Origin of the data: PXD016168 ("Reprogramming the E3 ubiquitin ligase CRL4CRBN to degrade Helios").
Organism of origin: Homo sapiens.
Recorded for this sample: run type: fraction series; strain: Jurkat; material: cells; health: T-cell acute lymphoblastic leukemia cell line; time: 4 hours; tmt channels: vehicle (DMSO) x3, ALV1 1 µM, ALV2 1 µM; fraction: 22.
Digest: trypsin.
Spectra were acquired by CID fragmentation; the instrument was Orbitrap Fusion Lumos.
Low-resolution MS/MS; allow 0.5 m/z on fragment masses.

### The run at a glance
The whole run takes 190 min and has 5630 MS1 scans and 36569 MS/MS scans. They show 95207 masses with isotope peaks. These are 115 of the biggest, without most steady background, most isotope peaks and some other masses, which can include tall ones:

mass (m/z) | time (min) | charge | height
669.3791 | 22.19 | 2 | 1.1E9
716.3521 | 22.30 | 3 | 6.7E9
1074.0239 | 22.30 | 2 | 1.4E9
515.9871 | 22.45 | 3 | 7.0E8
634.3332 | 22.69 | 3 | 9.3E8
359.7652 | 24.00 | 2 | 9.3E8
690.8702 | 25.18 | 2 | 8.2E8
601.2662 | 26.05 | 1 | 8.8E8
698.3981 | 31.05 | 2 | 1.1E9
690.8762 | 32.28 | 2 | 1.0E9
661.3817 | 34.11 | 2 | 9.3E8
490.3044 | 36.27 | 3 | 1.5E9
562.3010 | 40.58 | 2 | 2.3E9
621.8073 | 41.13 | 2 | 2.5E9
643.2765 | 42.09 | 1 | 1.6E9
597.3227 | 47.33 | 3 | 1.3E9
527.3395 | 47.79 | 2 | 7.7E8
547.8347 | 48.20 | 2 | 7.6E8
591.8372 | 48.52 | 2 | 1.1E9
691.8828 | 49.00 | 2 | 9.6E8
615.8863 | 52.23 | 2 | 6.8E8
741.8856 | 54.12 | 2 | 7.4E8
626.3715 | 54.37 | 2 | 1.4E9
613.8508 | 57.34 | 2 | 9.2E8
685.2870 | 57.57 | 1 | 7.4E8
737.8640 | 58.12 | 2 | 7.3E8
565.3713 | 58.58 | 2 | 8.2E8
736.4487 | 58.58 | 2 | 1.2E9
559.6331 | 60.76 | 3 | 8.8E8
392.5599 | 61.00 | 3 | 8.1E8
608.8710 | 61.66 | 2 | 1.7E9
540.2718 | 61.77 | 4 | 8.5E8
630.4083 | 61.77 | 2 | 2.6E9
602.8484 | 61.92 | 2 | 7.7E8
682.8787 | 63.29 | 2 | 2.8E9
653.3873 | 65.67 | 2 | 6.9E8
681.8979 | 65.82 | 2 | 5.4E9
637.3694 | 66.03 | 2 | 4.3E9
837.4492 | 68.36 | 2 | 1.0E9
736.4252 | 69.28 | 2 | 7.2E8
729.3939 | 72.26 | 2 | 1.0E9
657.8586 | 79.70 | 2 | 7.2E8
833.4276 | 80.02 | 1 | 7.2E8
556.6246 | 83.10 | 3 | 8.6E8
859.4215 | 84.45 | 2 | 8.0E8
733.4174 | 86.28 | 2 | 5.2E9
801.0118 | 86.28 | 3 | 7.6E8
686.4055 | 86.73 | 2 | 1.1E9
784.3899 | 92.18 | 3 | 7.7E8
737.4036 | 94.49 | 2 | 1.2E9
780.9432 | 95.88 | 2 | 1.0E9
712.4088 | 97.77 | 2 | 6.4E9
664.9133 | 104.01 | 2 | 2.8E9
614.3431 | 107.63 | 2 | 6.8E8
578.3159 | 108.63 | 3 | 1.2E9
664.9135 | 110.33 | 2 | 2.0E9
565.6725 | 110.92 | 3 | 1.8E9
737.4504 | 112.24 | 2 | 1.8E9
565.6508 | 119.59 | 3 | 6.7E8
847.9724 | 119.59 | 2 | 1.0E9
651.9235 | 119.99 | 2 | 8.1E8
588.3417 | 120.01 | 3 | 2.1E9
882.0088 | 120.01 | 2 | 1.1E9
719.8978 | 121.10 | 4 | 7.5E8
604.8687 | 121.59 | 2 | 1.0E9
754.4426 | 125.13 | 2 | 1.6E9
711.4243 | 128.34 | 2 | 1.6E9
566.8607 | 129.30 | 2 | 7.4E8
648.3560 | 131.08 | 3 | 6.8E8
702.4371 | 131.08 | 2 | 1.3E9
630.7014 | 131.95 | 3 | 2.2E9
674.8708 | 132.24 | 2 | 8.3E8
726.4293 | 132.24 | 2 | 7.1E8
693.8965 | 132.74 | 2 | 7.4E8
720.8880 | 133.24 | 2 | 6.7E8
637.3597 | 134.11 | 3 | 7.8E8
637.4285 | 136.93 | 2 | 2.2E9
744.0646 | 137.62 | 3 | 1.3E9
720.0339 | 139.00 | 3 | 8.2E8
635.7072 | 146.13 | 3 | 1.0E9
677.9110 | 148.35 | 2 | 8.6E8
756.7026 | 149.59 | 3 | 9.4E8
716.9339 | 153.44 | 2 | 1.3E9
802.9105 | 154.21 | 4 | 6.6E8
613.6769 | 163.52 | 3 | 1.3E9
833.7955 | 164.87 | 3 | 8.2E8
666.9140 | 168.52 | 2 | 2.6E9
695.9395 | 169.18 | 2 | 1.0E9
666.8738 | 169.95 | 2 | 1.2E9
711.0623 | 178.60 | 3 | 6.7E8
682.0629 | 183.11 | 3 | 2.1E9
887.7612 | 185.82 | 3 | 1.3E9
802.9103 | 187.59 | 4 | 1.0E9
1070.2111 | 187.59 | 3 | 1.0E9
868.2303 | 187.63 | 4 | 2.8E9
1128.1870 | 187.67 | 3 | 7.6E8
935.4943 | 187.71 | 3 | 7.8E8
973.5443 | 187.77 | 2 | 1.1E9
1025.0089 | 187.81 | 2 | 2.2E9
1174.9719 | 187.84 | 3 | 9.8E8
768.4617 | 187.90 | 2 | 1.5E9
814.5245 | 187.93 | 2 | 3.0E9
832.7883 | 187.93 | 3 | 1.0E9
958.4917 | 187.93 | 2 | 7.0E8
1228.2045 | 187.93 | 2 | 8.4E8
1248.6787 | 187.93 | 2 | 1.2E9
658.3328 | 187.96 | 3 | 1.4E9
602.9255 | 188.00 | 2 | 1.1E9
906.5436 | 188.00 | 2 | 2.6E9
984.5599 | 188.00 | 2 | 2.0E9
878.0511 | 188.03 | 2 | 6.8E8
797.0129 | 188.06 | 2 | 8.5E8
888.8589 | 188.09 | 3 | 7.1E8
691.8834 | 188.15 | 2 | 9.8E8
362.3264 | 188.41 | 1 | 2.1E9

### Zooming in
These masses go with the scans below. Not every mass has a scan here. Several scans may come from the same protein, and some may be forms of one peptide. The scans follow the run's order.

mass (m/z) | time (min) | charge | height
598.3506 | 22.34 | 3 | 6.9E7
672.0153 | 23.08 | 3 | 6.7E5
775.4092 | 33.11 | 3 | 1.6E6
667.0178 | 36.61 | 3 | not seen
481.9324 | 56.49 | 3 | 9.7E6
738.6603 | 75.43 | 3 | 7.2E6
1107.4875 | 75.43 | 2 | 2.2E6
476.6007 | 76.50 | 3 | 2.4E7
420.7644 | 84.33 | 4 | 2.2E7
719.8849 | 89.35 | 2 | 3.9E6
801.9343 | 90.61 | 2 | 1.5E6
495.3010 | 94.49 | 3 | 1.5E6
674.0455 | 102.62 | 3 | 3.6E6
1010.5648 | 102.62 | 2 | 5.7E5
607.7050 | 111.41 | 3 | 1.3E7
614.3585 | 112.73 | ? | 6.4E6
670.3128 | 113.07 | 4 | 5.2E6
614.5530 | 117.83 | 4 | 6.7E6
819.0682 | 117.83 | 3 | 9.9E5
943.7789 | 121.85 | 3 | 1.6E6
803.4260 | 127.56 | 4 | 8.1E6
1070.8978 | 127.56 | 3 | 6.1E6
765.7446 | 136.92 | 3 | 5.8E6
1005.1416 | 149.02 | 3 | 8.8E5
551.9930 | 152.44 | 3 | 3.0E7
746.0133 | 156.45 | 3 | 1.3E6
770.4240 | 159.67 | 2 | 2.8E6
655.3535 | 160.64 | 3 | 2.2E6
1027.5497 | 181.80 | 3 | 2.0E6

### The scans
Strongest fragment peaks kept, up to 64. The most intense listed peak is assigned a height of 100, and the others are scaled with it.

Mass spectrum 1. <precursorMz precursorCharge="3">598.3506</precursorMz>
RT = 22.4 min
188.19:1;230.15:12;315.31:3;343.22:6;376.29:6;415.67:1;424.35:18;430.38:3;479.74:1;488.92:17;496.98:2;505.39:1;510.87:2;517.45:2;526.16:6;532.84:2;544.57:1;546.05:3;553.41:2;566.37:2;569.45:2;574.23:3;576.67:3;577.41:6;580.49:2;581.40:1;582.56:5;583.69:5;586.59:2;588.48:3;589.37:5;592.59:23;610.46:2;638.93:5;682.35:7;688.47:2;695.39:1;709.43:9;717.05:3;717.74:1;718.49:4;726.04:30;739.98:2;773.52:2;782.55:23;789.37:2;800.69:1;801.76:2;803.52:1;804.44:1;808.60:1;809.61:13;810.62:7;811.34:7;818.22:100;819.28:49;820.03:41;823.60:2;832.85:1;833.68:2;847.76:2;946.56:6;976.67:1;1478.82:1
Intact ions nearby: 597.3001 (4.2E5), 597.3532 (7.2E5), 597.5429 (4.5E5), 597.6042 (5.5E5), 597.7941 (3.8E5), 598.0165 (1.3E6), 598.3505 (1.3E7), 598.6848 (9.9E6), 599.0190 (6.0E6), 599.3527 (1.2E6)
First choice: (tmt)-LSSGNEENK(tmt)K(tmt)
Match probability: 0.99
Protein: Cysteine and histidine-rich domain-containing protein 1 (CHORDC1, Q9UHD1)
Fragment ions: a1 at 315.31, b1 at 343.22, y1 at 376.29, y3²⁺ at 424.35, b2 at 430.38, y4²⁺ at 488.92, b4 at 574.23, prec-H2O³⁺ at 592.59, y6²⁺ at 610.46, y7²⁺ at 638.93, y8²⁺ at 682.35, b5 at 688.47, b9²⁺ at 709.43, y9-H2O²⁺ at 717.05, y9²⁺ at 726.04, b7 at 946.56

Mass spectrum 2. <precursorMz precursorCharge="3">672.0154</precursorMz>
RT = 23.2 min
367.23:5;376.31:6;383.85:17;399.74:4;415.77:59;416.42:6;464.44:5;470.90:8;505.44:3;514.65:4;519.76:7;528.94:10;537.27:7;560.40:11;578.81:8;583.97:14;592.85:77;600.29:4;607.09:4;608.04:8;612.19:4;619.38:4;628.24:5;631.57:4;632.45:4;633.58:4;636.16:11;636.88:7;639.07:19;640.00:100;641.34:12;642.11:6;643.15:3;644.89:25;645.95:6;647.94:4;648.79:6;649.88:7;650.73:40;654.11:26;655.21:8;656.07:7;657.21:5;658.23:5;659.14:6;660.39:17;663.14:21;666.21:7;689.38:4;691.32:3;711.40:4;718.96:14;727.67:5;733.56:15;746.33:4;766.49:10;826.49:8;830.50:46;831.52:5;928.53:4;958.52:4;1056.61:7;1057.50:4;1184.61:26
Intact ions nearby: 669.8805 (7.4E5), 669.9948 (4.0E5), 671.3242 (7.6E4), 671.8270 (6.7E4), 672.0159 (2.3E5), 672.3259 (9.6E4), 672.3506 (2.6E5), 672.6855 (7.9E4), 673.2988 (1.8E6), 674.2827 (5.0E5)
First choice: (tmt)-EENSHTEQPPLM(ox)K(tmt)
Match probability: 0.99
Protein: Histone-lysine N-methyltransferase 2A (KMT2A, Q03164)
Fragment ions: y1 at 376.31, y5²⁺ at 415.77, b6²⁺ at 464.44, b7²⁺ at 528.94, b8-H2O²⁺ at 583.97, b8²⁺ at 592.85, y3-NH3 at 619.38, y3 at 636.16, b9²⁺ at 641.34, b4 at 689.38, y4 at 733.56, b5 at 826.49, y5 at 830.50, y5 M+1 at 831.52, y6 at 958.52, b7 at 1056.61, b7 M+1 at 1057.50, b8 at 1184.61

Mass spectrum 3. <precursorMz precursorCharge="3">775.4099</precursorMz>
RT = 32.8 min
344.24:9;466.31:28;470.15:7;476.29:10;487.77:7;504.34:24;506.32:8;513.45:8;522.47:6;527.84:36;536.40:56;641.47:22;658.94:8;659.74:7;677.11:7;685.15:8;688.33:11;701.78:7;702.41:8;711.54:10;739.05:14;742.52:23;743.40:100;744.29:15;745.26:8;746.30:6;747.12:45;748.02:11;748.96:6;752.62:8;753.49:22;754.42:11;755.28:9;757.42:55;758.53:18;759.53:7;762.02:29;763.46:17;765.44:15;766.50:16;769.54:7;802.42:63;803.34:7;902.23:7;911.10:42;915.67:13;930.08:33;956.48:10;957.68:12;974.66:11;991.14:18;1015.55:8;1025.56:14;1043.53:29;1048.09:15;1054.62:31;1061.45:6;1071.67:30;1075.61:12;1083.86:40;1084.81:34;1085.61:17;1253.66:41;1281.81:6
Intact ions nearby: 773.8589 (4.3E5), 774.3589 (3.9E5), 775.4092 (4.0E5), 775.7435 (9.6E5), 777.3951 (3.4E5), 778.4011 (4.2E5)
First choice: (tmt)-NC(cam)PSNPGSPLPPASPRPPPR
Match probability: 0.99
Protein: Protein FAM117A (FAM117A, Q9C073)
Fragment ions: b1 at 344.24, y4 at 466.31, a2 or y14³⁺ at 476.29, y9²⁺ at 487.77, b2 at 504.34, b8²⁺ at 522.47, y10²⁺ at 536.40, y12²⁺ at 641.47, y13²⁺ at 685.15, b4 at 688.33, y6-NH3 at 702.41, y15²⁺ at 762.02, prec-H2O³⁺ at 769.54, b5 at 802.42, y18-H2O²⁺ at 902.23, y18²⁺ at 911.10, b16²⁺ at 930.08, b7 at 956.48, y9 at 974.66, y19²⁺ at 991.14, a8 at 1015.55, b8-H2O at 1025.56, b8 at 1043.53, y10 at 1071.67, b19²⁺ at 1075.61, b10 at 1253.66, y12 at 1281.81

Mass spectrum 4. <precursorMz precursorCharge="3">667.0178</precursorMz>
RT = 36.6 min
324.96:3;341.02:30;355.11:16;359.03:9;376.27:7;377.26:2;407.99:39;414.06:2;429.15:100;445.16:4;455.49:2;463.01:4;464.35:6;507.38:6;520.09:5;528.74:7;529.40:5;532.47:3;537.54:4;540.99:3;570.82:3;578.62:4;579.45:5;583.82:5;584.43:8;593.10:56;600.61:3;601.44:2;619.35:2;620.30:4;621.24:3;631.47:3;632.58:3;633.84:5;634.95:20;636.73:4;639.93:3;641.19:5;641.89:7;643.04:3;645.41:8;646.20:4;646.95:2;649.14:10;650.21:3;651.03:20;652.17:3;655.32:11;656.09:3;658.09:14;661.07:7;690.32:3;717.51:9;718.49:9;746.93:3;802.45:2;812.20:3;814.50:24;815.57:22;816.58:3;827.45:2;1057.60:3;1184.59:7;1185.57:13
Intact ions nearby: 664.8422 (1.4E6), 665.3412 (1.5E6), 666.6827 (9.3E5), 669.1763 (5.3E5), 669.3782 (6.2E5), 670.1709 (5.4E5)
First choice: (tmt)-EENSHTEQPPLMK(tmt) via the M+1 peak
Match probability: 0.65
Competing matches: (tmt)-EEN(deam)SHTEQPPLMK(tmt) (confidence 0.35)
The 1 Da shift has two readings: isotope or deamidation.
Protein: Histone-lysine N-methyltransferase 2A (KMT2A, Q03164)
Fragment ions (top candidate): y1 at 376.27, y1 M+1 at 377.26, y5²⁺ at 407.99, b6²⁺ at 464.35, y2 at 507.38, b7²⁺ at 528.74, b8²⁺ at 593.10, y9²⁺ at 655.32, y4 at 717.51, y5 at 814.50, b8 at 1184.59

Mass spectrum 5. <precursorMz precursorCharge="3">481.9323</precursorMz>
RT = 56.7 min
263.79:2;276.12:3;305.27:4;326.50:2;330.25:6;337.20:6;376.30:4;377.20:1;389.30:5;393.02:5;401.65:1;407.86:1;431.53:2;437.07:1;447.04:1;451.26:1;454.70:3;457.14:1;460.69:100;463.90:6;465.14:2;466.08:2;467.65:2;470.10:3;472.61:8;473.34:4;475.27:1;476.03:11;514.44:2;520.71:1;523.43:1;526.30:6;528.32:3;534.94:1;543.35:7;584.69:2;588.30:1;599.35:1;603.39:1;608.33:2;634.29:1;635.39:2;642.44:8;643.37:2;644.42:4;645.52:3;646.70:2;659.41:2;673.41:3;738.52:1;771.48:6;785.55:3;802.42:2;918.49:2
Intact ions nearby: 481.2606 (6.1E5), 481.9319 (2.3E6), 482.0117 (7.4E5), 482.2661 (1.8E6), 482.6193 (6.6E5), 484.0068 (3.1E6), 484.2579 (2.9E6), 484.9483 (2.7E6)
First choice: (tmt)-IEAVEM(ox)HLTR
Match probability: 0.99
Protein: General transcription factor 3C polypeptide 4 (GTF3C4, Q9UKN8)
Fragment ions: y2 at 276.12, y5²⁺ at 337.20, y3 at 389.30, prec-H2O³⁺ at 476.03, y4 at 526.30, b7²⁺ at 528.32, b3 at 543.35, b4 at 642.44, b4 M+1 at 643.37, y5 at 673.41, b5 at 771.48, y6 at 802.42

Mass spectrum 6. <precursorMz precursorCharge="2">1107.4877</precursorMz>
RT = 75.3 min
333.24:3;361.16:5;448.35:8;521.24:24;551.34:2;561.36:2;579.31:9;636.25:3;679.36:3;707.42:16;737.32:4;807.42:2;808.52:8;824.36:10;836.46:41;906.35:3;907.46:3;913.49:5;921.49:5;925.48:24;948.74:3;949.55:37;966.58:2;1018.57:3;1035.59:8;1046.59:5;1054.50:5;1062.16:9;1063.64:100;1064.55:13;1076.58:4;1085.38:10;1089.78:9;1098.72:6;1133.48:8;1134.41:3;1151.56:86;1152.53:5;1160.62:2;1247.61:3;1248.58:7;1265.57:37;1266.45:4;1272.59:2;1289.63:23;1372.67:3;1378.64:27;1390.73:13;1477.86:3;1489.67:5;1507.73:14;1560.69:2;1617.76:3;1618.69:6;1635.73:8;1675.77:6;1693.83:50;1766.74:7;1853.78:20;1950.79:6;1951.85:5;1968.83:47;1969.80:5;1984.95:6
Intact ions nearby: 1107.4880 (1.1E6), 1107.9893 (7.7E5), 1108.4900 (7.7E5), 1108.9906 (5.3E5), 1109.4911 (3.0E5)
First choice: (tmt)-MSMQELNPETSTDC(cam)DAR
Match probability: 0.99
Protein: RecQ-like DNA helicase BLM (BLM, P54132)
Fragment ions: a1 at 333.24, b2 at 448.35, y4 at 521.24, a3 at 551.34, b3-H2O at 561.36, b3 at 579.31, y5 at 636.25, a4 at 679.36, b4 at 707.42, y6 at 737.32, y7-NH3 at 807.42, a5 at 808.52, y7 at 824.36, b5 at 836.46, a6 at 921.49, y8 at 925.48, b6 at 949.55, a7 at 1035.59, b7-NH3 at 1046.59, y9 at 1054.50, b7 at 1063.64, b7 M+1 at 1064.55, prec-H2O²⁺ at 1098.72, y10-H2O at 1133.48, y10 at 1151.56, y10 M+1 at 1152.53, b8 at 1160.62, y11-H2O at 1247.61, y11-NH3 at 1248.58, y11 at 1265.57, y11 M+1 at 1266.45, b9-NH3 at 1272.59, b9 at 1289.63, b10-H2O at 1372.67, y12 at 1378.64, b10 at 1390.73, b11 at 1477.86, y13-H2O at 1489.67, y13 at 1507.73, b12-H2O at 1560.69, y14-H2O at 1617.76, y14-NH3 at 1618.69, y14 at 1635.73, b13-H2O at 1675.77, b13 at 1693.83, y15 at 1766.74, y16 at 1853.78, b15-H2O at 1950.79, b15 at 1968.83, b15 M+1 at 1969.80

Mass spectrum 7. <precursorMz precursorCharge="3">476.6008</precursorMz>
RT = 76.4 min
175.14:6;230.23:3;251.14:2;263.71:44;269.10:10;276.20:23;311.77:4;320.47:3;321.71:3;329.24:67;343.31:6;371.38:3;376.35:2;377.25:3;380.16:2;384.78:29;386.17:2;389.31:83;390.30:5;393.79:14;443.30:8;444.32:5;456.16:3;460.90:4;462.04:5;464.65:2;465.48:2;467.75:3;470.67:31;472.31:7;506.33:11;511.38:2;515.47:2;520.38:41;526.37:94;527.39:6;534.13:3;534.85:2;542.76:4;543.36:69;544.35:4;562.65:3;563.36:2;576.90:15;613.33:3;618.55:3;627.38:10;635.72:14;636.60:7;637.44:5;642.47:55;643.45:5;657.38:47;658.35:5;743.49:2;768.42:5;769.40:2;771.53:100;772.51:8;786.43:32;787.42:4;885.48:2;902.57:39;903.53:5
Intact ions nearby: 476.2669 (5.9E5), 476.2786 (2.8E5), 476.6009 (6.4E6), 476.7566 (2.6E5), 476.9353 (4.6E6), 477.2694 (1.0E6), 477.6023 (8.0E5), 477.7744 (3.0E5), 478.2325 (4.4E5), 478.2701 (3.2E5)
Relative to scan 5, the neutral mass is about 15.99 Da lighter. The peaks in common include that scan's b4, b5, y2, y3 and y4. Shifted by that mass, divided by the ion's charge: that scan's b7²⁺ to 520.38, y5 to 657.38, y5²⁺ to 329.24, y6 to 786.43.
First choice: (tmt)-IEAVEMHLTR
Match probability: 0.99
Protein: General transcription factor 3C polypeptide 4 (GTF3C4, Q9UKN8)
Fragment ions: y1 at 175.14, y4²⁺ at 263.71, y2 at 276.20, y5²⁺ at 329.24, b1 at 343.31, y6-H2O²⁺ at 384.78, y3 at 389.31, y3 M+1 at 390.30, y6²⁺ at 393.79, prec-H2O³⁺ at 470.67, b2 at 472.31, a3 at 515.47, b7²⁺ at 520.38, y4 at 526.37, y4 M+1 at 527.39, b3 or y9²⁺ at 543.36, b8²⁺ at 576.90, b9²⁺ at 627.38, b4 at 642.47, b4 M+1 at 643.45, y5 at 657.38, y5 M+1 at 658.35, b5 at 771.53, b5 M+1 at 772.51, y6 at 786.43, y6 M+1 at 787.42, y7 at 885.48, b6 at 902.57, b6 M+1 at 903.53

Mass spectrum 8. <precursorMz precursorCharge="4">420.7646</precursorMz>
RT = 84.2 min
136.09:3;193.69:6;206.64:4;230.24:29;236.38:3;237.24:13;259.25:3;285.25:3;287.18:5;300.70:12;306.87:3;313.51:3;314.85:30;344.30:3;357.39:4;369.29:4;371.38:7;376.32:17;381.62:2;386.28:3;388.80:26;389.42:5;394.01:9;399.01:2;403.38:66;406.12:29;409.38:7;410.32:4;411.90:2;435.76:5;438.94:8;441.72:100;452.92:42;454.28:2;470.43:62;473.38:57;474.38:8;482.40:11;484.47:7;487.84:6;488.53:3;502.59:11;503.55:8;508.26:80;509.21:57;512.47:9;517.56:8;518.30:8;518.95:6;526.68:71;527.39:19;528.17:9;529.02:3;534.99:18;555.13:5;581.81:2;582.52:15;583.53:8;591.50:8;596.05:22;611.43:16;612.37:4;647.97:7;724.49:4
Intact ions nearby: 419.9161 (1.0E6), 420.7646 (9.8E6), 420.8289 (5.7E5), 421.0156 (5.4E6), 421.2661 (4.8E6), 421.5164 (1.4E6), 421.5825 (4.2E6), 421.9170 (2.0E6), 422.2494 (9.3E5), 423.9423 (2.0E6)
First choice: (tmt)-RLELYFRPK(tmt)
Match probability: 0.99
Protein: General transcription factor 3C polypeptide 5 (GTF3C5, Q9Y5Q8)
Fragment ions: Imm-Y at 136.09, y2²⁺ at 237.24, b3²⁺ at 314.85, b4²⁺ at 371.38, y1 at 376.32, b1 at 386.28, y4²⁺ at 388.80, b7³⁺ at 403.38, b5²⁺ at 452.92, y5²⁺ at 470.43, y2 at 473.38, y2 M+1 at 474.38, b2-NH3 at 482.40, y6²⁺ or b6²⁺ at 526.68, y7-H2O²⁺ at 582.52, y7²⁺ at 591.50, y3-H2O or b3-NH3 at 611.43, y8²⁺ at 647.97

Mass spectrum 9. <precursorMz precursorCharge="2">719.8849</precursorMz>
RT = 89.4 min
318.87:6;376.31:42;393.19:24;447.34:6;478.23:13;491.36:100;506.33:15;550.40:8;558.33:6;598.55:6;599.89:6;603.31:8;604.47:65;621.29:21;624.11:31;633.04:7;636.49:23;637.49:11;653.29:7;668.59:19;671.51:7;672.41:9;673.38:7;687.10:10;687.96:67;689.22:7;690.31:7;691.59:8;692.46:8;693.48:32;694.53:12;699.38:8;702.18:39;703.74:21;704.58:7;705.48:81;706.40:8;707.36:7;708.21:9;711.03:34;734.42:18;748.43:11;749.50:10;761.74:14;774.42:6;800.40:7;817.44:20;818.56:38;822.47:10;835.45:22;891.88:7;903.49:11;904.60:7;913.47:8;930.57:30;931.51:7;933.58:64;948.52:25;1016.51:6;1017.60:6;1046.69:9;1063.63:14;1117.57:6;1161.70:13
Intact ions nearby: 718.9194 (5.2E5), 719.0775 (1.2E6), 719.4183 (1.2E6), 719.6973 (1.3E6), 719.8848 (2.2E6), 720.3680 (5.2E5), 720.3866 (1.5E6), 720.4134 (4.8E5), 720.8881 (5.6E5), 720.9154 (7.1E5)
First choice: YNDIDLTIDK(tmt)
Match probability: 0.99
Protein: Glutamate--cysteine ligase catalytic subunit (GCLC, P48506)
Fragment ions: y1 at 376.31, b3 at 393.19, a4 at 478.23, y2 at 491.36, b4 at 506.33, b5-H2O at 603.31, y3 at 604.47, b5 at 621.29, y4 at 705.48, prec-H2O²⁺ at 711.03, b6 at 734.42, b7-H2O at 817.44, y5 at 818.56, b7 at 835.45, b8-H2O at 930.57, y6 at 933.58, b8 at 948.52, y7 at 1046.69, b9 at 1063.63, y8 at 1161.70

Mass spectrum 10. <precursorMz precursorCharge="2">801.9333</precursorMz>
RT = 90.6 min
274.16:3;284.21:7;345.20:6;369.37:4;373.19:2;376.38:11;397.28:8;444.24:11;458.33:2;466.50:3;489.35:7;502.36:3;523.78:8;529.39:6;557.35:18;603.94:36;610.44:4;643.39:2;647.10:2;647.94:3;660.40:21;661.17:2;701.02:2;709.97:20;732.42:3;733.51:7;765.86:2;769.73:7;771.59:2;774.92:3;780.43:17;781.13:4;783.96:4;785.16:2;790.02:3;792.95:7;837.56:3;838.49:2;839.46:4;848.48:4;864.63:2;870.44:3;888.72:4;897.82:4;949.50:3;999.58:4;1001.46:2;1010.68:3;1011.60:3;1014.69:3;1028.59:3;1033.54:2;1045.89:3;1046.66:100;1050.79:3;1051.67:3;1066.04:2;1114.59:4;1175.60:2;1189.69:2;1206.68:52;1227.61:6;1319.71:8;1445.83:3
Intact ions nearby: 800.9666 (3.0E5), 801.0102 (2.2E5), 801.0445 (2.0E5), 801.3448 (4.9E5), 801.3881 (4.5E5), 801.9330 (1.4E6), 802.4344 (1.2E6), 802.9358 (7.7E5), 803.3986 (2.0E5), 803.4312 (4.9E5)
First choice: AIVIC(cam)PTDEDLK(tmt)
Match probability: 0.99
Protein: Heterogeneous nuclear ribonucleoprotein U-like protein 1 (HNRNPUL1, Q9BUJ2)
Fragment ions: b3 at 284.21, a4 at 369.37, y1 at 376.38, b4 at 397.28, y2 at 489.35, y7²⁺ at 523.78, a5 at 529.39, b5 at 557.35, y8²⁺ at 603.94, y9²⁺ at 660.40, y10²⁺ at 709.97, y4 at 733.51, prec-H2O²⁺ at 792.95, y5 at 848.48, b8 at 870.44, y6 at 949.50, b9 at 999.58, y7-H2O at 1028.59, y7 at 1046.66, b10 at 1114.59, y8-NH3 at 1189.69, y8 at 1206.68, b11 at 1227.61, y9 at 1319.71

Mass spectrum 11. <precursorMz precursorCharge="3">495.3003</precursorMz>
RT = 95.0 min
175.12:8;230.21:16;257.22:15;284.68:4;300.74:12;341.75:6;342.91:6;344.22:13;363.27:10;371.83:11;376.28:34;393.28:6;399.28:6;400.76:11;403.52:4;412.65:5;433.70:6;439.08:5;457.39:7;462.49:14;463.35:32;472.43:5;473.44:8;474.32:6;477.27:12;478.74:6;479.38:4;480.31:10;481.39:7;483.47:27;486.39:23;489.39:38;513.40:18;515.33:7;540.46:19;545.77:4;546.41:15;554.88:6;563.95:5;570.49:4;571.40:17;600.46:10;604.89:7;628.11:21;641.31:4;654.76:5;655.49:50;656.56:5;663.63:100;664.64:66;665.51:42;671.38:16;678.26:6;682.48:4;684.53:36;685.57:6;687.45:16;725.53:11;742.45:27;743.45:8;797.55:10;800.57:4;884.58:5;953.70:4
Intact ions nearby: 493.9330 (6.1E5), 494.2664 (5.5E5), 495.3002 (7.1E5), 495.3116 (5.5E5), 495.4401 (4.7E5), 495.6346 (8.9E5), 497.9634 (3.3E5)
First choice: unidentified

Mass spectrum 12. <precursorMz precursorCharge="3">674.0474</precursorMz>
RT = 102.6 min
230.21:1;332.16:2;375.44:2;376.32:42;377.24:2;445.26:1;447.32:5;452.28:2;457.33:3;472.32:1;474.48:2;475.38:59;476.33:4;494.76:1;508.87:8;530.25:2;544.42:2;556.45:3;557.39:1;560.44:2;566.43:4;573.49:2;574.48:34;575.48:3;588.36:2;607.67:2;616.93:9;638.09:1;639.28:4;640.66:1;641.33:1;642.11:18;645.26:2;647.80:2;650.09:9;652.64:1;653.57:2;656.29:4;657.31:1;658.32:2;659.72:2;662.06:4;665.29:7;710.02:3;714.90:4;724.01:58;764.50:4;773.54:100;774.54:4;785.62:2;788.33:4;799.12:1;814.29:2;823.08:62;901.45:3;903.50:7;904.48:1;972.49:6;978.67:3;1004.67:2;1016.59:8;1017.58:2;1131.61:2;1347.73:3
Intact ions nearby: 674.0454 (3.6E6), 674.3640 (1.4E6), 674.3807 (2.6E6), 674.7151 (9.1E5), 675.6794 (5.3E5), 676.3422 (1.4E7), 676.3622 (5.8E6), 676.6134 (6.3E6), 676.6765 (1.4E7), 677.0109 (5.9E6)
First choice: (tmt)-VSQTEEIDTDVVVK(tmt)
Match probability: 0.99
Protein: Vacuolar protein sorting-associated protein 54 (VPS54, Q9P1Q0)
Fragment ions: y1 at 376.32, y1 M+1 at 377.24, y2-H2O at 457.33, y2 at 475.38, y2 M+1 at 476.33, b7²⁺ at 508.87, y3-H2O at 556.45, b8²⁺ at 566.43, y3 at 574.48, y3 M+1 at 575.48, b9²⁺ at 616.93, b10-H2O²⁺ at 665.29, b11-H2O²⁺ at 714.90, b11²⁺ at 724.01, b12-H2O²⁺ at 764.50, b12²⁺ at 773.54, b13²⁺ at 823.08, b6 at 903.50, b6 M+1 at 904.48, y7 at 1004.67, b7 at 1016.59, b7 M+1 at 1017.58, b8 at 1131.61, b10 at 1347.73

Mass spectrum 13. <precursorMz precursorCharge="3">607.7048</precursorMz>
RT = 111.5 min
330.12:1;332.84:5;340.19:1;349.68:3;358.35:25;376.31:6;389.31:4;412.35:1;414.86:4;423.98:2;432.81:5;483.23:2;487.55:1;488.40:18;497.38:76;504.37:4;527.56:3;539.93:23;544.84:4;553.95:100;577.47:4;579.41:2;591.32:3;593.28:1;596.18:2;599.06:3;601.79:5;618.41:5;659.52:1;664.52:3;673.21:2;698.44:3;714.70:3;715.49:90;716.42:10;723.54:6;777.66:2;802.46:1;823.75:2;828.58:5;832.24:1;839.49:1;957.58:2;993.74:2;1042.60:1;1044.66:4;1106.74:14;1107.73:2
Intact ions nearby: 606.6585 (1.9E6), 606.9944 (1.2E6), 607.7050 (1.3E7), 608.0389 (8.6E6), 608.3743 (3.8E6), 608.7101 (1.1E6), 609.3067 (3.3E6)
First choice: (tmt)-LALHLSEIPNQK(tmt)
Match probability: 0.99
Protein: N6-Methyl-AMP deaminase (MAPDA, Q6DHV7)
Fragment ions: b4²⁺ at 332.84, y1-H2O or y4²⁺ at 358.35, y1 at 376.31, b5²⁺ at 389.31, y5²⁺ at 414.86, b6²⁺ at 432.81, b7-H2O²⁺ at 488.40, b7²⁺ at 497.38, y2 at 504.37, b3 at 527.56, b8²⁺ at 553.95, y3 at 618.41, b4 at 664.52, y4-NH3 at 698.44, y4 at 715.49, y4 M+1 at 716.42, b11²⁺ at 723.54, y5 at 828.58, y6 at 957.58, b7 at 993.74, y7 at 1044.66, b8 at 1106.74, b8 M+1 at 1107.73

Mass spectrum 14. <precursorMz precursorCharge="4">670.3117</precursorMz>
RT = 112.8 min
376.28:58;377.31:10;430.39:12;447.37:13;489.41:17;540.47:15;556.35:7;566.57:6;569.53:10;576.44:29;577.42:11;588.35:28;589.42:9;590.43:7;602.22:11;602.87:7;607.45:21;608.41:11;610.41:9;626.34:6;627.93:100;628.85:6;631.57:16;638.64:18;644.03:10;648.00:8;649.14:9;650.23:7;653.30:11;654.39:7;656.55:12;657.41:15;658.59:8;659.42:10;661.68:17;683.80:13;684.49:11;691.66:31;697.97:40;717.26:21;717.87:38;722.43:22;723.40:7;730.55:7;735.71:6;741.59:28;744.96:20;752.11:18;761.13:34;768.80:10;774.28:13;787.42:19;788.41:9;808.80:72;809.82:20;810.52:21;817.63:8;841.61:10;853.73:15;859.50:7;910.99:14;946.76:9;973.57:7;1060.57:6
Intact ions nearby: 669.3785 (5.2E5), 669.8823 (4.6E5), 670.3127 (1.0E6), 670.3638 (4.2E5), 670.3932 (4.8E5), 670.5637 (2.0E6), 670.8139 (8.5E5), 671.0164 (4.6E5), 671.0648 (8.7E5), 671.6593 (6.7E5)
First choice: (tmt)-GWDAQWSHDFSLC(cam)HDC(cam)AK(tmt)
Match probability: 0.99
Protein: Histone-lysine N-methyltransferase 2A (KMT2A, Q03164)
Fragment ions: y1 at 376.28, y1 M+1 at 377.31, y5²⁺ or y2-NH3 at 430.39, y2 at 447.37, b3 at 588.35, y3 at 607.45, y3 M+1 at 608.41, y8²⁺ at 610.41, b9-H2O²⁺ at 648.00, b4 at 659.42, y9²⁺ at 683.80, b15³⁺ at 691.66, y15³⁺ at 697.97, y4 at 722.43, y4 M+1 at 723.40, b10²⁺ at 730.55, y10²⁺ at 741.59, b5 at 787.42, b5 M+1 at 788.41, y12²⁺ at 853.73, y5 at 859.50, y13²⁺ at 946.76, b6 at 973.57, b7 at 1060.57

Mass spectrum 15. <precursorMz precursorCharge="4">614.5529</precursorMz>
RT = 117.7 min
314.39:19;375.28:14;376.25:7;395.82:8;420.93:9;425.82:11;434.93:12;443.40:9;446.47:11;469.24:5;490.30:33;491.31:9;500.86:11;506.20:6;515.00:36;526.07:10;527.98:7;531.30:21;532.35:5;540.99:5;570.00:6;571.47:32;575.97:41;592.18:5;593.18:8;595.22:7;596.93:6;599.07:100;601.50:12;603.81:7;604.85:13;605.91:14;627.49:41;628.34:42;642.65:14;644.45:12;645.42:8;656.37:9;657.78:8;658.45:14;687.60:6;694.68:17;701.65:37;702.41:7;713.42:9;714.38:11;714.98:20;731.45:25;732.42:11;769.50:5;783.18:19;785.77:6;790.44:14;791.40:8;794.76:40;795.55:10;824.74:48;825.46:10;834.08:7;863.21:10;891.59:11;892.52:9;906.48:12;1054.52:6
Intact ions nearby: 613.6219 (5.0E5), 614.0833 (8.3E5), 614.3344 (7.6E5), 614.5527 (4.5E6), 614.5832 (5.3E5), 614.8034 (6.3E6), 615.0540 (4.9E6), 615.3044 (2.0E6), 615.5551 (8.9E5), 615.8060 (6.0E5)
First choice: (tmt)-DGEISHC(cam)LLFYTYHDVTR
Match probability: 0.99
Protein: RecQ-like DNA helicase BLM (BLM, P54132)
Fragment ions: y5²⁺ at 314.39, y3 at 375.28, b6²⁺ at 434.93, y7²⁺ at 446.47, y4 at 490.30, y4 M+1 at 491.31, b7²⁺ at 515.00, y8²⁺ at 527.98, b3 at 531.30, b3 M+1 at 532.35, b8²⁺ at 571.47, y13³⁺ at 575.97, y9²⁺ at 601.50, y14³⁺ at 604.85, y5 at 627.49, y15³⁺ at 642.65, b4 at 644.45, b14³⁺ at 656.37, y10²⁺ at 657.78, b15³⁺ at 694.68, b10²⁺ at 701.65, b5-H2O at 713.42, y11²⁺ at 714.38, b5 at 731.45, b5 M+1 at 732.42, b11²⁺ at 783.18, y6 at 790.44, y6 M+1 at 791.40, y12²⁺ at 794.76, b12-H2O²⁺ at 824.74, y13²⁺ at 863.21, y7 at 891.59, y8 at 1054.52

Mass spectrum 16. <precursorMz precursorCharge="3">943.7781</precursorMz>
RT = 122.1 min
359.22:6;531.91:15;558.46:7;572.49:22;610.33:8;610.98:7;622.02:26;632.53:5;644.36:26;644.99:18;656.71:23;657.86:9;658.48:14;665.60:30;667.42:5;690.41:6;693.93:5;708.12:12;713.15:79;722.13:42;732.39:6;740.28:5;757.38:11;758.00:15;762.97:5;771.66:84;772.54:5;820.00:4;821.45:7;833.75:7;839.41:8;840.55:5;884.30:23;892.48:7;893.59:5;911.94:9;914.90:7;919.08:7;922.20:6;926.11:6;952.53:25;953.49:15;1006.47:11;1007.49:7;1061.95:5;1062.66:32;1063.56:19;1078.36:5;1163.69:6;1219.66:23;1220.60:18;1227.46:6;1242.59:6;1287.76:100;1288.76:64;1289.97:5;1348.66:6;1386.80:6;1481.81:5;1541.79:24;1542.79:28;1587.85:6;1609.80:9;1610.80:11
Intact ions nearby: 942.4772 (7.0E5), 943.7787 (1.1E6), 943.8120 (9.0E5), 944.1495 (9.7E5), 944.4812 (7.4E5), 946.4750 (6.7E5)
First choice: (tmt)-EESTYLPLTSMQPTEAM(ox)GEEPSR via the M+1 peak
Match probability: 0.85
Protein: Intercellular adhesion molecule 3 (ICAM3, P32942)
Fragment ions: y11²⁺ at 610.33, y12-H2O²⁺ or y12-NH3²⁺ at 665.60, b11-H2O²⁺ at 732.39, y15²⁺ at 833.75, b5 at 839.41, b5 M+1 at 840.55, y8 at 892.48, b6 at 952.53, b6 M+1 at 953.49, b17²⁺ at 1078.36, y11 at 1219.66, y11 M+1 at 1220.60, b11 at 1481.81, b12 at 1609.80, b12 M+1 at 1610.80

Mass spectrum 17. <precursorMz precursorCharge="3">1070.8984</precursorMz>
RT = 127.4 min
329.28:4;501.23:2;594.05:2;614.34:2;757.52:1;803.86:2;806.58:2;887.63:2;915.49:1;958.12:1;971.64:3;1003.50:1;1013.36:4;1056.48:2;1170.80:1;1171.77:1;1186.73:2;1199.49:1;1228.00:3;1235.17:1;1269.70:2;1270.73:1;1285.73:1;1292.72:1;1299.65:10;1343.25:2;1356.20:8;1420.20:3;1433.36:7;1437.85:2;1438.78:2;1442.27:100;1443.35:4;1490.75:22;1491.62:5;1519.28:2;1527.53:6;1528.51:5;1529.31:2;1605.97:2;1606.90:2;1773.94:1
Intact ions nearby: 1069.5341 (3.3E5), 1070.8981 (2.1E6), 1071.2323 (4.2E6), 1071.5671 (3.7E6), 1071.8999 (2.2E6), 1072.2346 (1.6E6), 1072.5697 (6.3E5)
First choice: (tmt)-VPTTELC(cam)RPPGPAPAPAPASVTAELPGDGR
Match probability: 0.90
Protein: T-cell acute lymphocytic leukemia protein 1 (TAL1, P17542)
Fragment ions: b1 at 329.28, y6 at 614.34, b5 at 757.52, y9 at 915.49, b17²⁺ at 971.64, y22²⁺ at 1013.36, b8 at 1186.73, y25²⁺ at 1228.00, y13 at 1269.70, y13 M+1 at 1270.73, b24²⁺ at 1299.65, b25²⁺ at 1356.20, b28²⁺ or y16-H2O at 1490.75

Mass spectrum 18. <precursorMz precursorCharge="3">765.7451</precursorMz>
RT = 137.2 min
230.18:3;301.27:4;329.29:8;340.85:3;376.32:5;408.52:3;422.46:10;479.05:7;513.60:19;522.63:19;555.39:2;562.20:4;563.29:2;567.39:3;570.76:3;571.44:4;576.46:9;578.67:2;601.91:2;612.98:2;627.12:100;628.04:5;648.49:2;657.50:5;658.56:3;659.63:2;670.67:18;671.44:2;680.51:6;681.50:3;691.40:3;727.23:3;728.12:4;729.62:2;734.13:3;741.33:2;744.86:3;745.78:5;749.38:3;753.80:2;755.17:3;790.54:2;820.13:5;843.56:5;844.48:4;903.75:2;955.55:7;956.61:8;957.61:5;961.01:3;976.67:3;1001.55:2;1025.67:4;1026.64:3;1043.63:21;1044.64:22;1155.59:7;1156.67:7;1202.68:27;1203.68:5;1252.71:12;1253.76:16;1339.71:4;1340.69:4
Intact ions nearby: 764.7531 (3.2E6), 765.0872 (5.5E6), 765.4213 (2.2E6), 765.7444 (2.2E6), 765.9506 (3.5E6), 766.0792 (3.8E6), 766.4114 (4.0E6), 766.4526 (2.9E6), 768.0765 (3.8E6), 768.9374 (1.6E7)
First choice: (tmt)-HTVLYISPPPEDLLDNSR
Match probability: 0.90
Protein: Nuclear factor of activated T-cells 5 (NFAT5, O94916)
Fragment ions: b4²⁺ at 340.85, y3 at 376.32, b5²⁺ at 422.46, b7-H2O²⁺ at 513.60, b7²⁺ at 522.63, b3 at 567.39, y11²⁺ at 627.12, y12²⁺ at 670.67, b4 at 680.51, b4 M+1 at 681.50, b5 at 843.56, b6 at 956.61, b6 M+1 at 957.61, b7-H2O at 1025.67, b7 at 1043.63, y10 at 1155.59, y10 M+1 at 1156.67, y11 at 1252.71, y12 at 1339.71

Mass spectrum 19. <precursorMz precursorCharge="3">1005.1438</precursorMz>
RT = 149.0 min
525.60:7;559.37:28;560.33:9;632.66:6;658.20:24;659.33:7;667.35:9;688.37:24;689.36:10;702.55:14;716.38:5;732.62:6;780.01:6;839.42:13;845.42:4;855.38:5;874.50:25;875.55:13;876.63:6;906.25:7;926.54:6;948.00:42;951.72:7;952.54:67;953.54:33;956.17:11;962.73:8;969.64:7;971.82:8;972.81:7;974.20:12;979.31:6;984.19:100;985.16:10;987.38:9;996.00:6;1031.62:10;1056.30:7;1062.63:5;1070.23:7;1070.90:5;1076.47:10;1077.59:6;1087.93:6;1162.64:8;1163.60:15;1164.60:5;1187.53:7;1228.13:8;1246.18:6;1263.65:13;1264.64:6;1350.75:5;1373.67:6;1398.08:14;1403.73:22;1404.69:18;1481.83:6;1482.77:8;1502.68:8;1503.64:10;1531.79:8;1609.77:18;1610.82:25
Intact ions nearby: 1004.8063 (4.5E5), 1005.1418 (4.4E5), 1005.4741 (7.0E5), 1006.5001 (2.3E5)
First choice: (tmt)-EESTYLPLTSMQ(deam)PTEAMGEEPSRAE
Match probability: 0.60
Competing matches: (tmt)-EESTYLPLTSMQPTEAMGEEPSRAE via the M+1 peak (confidence 0.30)
The 1 Da shift has two readings: isotope or deamidation.
Protein: Intercellular adhesion molecule 3 (ICAM3, P32942)
Fragment ions (top candidate): y5 at 559.37, y5 M+1 at 560.33, y6 at 688.37, y6 M+1 at 689.36, y13²⁺ at 702.55, b5 at 839.42, b13-H2O²⁺ at 845.42, y8 at 874.50, y8 M+1 at 875.55, y17²⁺ at 926.54, b6 at 952.54, b6 M+1 at 953.54, b15²⁺ at 969.64, y18-H2O²⁺ at 974.20, y9-H2O at 987.38, b16-H2O²⁺ at 996.00, y19²⁺ or b7-H2O at 1031.62, y10 at 1076.47, y10 M+1 at 1077.59, y20²⁺ at 1087.93, b8 at 1162.64, b19²⁺ at 1163.60, y11-H2O at 1187.53, b20²⁺ at 1228.13, y23²⁺ or b9 at 1263.65, b10 at 1350.75, b23²⁺ at 1398.08, y13 at 1403.73, y13 M+1 at 1404.69, b11 at 1481.83, b12 at 1610.82

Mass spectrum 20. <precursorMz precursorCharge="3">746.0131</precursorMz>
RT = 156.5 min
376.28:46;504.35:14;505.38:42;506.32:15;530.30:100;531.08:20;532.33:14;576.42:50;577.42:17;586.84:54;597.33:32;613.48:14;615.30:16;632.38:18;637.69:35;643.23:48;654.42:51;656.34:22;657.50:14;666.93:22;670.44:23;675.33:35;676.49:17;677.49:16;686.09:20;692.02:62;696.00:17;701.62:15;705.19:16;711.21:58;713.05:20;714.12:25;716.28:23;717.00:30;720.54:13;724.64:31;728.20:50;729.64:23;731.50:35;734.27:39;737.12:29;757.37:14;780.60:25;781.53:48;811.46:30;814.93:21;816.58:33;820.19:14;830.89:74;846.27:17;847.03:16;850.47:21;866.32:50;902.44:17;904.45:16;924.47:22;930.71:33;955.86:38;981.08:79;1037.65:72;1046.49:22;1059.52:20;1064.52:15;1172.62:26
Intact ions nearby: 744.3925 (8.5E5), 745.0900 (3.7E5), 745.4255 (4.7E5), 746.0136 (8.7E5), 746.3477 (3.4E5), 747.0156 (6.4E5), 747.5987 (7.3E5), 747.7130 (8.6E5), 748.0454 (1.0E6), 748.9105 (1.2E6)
First choice: (tmt)-C(cam)NQIANELC(cam)EC(cam)PELLGS
Match probability: 0.90
Protein: Glutamate--cysteine ligase catalytic subunit (GCLC, P48506)
Fragment ions: b2 at 504.35, b8²⁺ at 586.84, y6 at 615.30, b3 at 632.38, b9²⁺ at 666.93, b10²⁺ at 731.50, y7-H2O at 757.37, b11²⁺ at 811.46, b5 at 816.58, a6 at 902.44, y8 at 904.45, b13²⁺ at 924.47, b14²⁺ at 981.08, b15²⁺ at 1037.65, b7 at 1059.52, y9 at 1064.52, b8 at 1172.62

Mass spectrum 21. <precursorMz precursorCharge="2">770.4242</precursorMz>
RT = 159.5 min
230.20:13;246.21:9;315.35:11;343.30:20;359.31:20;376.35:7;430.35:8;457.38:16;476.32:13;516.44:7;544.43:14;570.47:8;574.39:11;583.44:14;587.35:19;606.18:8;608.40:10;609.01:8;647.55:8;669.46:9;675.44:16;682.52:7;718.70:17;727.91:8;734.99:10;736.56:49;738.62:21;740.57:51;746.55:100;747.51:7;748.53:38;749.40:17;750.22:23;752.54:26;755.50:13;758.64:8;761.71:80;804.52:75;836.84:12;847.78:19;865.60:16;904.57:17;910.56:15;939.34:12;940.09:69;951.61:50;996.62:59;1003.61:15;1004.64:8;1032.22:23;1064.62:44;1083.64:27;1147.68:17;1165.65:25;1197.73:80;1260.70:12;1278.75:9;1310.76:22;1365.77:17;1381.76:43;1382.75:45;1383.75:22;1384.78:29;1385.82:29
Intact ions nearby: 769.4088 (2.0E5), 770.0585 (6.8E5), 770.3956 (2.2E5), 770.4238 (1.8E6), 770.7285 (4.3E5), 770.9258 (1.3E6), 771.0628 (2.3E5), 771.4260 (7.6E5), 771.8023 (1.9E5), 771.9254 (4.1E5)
First choice: (tmt)-LNSMEFITLSR
Match probability: 0.99
Protein: Vacuolar protein sorting-associated protein 54 (VPS54, Q9P1Q0)
Fragment ions: a1 at 315.35, b1 at 343.30, b2 at 457.38, y4 at 476.32, a3 at 516.44, b3 at 544.43, a4 at 647.55, b4 at 675.44, y6 at 736.56, prec-H2O²⁺ at 761.71, b5 at 804.52, y7 at 865.60, b6 at 951.61, y8 at 996.62, b7 at 1064.62, y9 at 1083.64, b8-H2O at 1147.68, b8 at 1165.65, y10 at 1197.73, b9-H2O at 1260.70, b9 at 1278.75, b10 at 1365.77

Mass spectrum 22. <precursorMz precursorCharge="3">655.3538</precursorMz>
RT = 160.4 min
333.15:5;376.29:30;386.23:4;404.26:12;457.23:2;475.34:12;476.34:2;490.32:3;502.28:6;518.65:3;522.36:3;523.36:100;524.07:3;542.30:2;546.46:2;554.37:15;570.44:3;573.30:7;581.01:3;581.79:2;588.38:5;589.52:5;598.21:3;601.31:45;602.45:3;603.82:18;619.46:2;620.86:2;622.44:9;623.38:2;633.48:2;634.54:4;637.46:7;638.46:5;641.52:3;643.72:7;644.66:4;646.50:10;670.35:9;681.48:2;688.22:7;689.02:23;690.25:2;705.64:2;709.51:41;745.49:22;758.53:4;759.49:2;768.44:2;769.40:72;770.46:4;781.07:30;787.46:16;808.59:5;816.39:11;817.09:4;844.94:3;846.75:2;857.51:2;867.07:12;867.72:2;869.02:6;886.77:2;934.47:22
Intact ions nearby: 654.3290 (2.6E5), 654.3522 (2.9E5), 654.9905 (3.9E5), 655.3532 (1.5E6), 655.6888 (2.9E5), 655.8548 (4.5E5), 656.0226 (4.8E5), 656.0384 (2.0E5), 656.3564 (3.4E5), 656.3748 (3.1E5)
First choice: (tmt)-M(ox)GFPTEQAVVALAATGR
Match probability: 0.90
Protein: Rhomboid domain-containing protein 3 (RHBDD3, Q9Y3P4)
Fragment ions: y3 at 333.15, y4-H2O at 386.23, y4 at 404.26, y5-H2O at 457.23, y5 at 475.34, y5 M+1 at 476.34, b8²⁺ at 554.37, y6 at 588.38, b9²⁺ at 603.82, b11²⁺ at 689.02, b12²⁺ at 745.49, y8 at 758.53, y8 M+1 at 759.49, b13²⁺ at 781.07, b14²⁺ at 816.39, y9 at 857.51, b15²⁺ at 867.07

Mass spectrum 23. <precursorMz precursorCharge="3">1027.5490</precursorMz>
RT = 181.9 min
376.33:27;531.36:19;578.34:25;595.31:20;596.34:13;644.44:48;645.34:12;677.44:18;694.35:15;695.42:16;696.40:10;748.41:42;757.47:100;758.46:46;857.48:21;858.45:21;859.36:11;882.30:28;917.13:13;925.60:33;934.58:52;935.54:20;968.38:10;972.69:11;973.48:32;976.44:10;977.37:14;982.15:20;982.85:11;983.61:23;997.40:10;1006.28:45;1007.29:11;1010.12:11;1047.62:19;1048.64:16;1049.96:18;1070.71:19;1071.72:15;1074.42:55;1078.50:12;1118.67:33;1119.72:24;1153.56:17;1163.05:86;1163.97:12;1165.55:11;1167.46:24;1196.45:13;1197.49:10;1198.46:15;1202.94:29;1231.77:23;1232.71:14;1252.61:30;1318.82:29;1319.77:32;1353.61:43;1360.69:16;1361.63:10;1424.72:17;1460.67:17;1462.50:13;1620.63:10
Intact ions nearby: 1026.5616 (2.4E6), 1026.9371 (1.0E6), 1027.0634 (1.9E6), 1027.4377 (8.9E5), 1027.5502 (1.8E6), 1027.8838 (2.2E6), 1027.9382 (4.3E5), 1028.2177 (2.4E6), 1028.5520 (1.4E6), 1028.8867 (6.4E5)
First choice: (tmt)-DVSIIPESPGAEGSGHSIALWAVSDK(tmt)
Match probability: 0.99
Protein: Tectonin beta-propeller repeat-containing protein 1 (TECPR1, Q7Z6L1)
Fragment ions: y1 at 376.33, b3 at 531.36, y3 at 578.34, b4 at 644.44, b4 M+1 at 645.34, y4 at 677.44, y5 at 748.41, b5 at 757.47, b5 M+1 at 758.46, b16²⁺ at 882.30, b17²⁺ at 925.60, y6 at 934.58, y6 M+1 at 935.54, b18²⁺ at 982.15, b7 at 983.61, y18²⁺ at 1006.28, y7 at 1047.62, y7 M+1 at 1048.64, y19²⁺ at 1049.96, b8 at 1070.71, b8 M+1 at 1071.72, b20²⁺ at 1074.42, y8 at 1118.67, y8 M+1 at 1119.72, y21²⁺ at 1163.05, b21²⁺ at 1167.46, b22²⁺ at 1202.94, y9 at 1231.77, y9 M+1 at 1232.71, b23²⁺ at 1252.61, y10 at 1318.82, b25²⁺ at 1353.61, b12 at 1424.72

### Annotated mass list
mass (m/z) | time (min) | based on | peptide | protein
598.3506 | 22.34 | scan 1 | (tmt)-LSSGNEENK(tmt)K(tmt) | CHORDC1
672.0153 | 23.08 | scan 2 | (tmt)-EENSHTEQPPLM(ox)K(tmt) | KMT2A
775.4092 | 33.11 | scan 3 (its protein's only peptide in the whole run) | (tmt)-NC(cam)PSNPGSPLPPASPRPPPR | FAM117A (rests on one peptide)
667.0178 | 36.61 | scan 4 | (tmt)-EENSHTEQPPLMK(tmt) via the M+1 peak (uncertain) | KMT2A
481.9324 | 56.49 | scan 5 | (tmt)-IEAVEM(ox)HLTR | GTF3C4
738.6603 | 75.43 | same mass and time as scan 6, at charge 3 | (tmt)-MSMQELNPETSTDC(cam)DAR | BLM
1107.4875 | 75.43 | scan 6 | (tmt)-MSMQELNPETSTDC(cam)DAR | BLM
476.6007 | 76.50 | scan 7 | (tmt)-IEAVEMHLTR | GTF3C4
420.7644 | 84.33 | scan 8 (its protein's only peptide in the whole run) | (tmt)-RLELYFRPK(tmt) | GTF3C5 (rests on one peptide)
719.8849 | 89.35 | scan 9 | YNDIDLTIDK(tmt) | GCLC
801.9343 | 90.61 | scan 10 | AIVIC(cam)PTDEDLK(tmt) | HNRNPUL1
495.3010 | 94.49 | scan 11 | unassigned | -
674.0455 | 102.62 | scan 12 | (tmt)-VSQTEEIDTDVVVK(tmt) | VPS54
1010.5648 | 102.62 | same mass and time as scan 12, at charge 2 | (tmt)-VSQTEEIDTDVVVK(tmt) | VPS54
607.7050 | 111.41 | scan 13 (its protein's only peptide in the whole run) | (tmt)-LALHLSEIPNQK(tmt) | MAPDA (rests on one peptide)
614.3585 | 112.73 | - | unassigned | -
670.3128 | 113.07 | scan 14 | (tmt)-GWDAQWSHDFSLC(cam)HDC(cam)AK(tmt) | KMT2A
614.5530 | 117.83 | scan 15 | (tmt)-DGEISHC(cam)LLFYTYHDVTR | BLM
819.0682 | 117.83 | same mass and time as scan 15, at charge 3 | (tmt)-DGEISHC(cam)LLFYTYHDVTR | BLM
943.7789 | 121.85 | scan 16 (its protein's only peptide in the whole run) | (tmt)-EESTYLPLTSMQPTEAM(ox)GEEPSR via the M+1 peak | ICAM3 (rests on one peptide)
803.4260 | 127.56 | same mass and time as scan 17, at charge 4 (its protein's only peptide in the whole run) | (tmt)-VPTTELC(cam)RPPGPAPAPAPASVTAELPGDGR | TAL1 (rests on one peptide)
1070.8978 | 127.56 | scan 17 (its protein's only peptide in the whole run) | (tmt)-VPTTELC(cam)RPPGPAPAPAPASVTAELPGDGR | TAL1 (rests on one peptide)
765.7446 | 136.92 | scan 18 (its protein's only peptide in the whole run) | (tmt)-HTVLYISPPPEDLLDNSR | NFAT5 (rests on one peptide)
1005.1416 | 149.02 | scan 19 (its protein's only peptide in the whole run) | (tmt)-EESTYLPLTSMQ(deam)PTEAMGEEPSRAE (uncertain) | ICAM3 (rests on one peptide)
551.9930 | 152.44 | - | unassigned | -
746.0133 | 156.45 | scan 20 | (tmt)-C(cam)NQIANELC(cam)EC(cam)PELLGS | GCLC
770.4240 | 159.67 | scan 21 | (tmt)-LNSMEFITLSR | VPS54
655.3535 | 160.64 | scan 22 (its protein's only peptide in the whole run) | (tmt)-M(ox)GFPTEQAVVALAATGR | RHBDD3 (rests on one peptide)
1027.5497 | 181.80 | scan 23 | (tmt)-DVSIIPESPGAEGSGHSIALWAVSDK(tmt) | TECPR1

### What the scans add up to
- Scans 2, 4 and 14: 2 peptides of Histone-lysine N-methyltransferase 2A (KMT2A, Q03164). These scans cover residues 1544-1561 and 1809-1821 of its 3969 residues.
- Scans 6 and 15: 2 peptides of RecQ-like DNA helicase BLM (BLM, P54132). These scans cover residues 348-364 and 983-1000 of its 1417 residues.
- Scans 9 and 20: 2 peptides of Glutamate--cysteine ligase catalytic subunit (GCLC, P48506). These scans cover residues 343-352 and 605-621 of its 637 residues.
- Scans 12 and 21: 2 peptides of Vacuolar protein sorting-associated protein 54 (VPS54, Q9P1Q0). These scans cover residues 421-434 and 630-640 of its 977 residues.
- Scans 16 and 19: 2 peptides of Intercellular adhesion molecule 3 (ICAM3, P32942). These scans cover residues 523-547 of its 547 residues.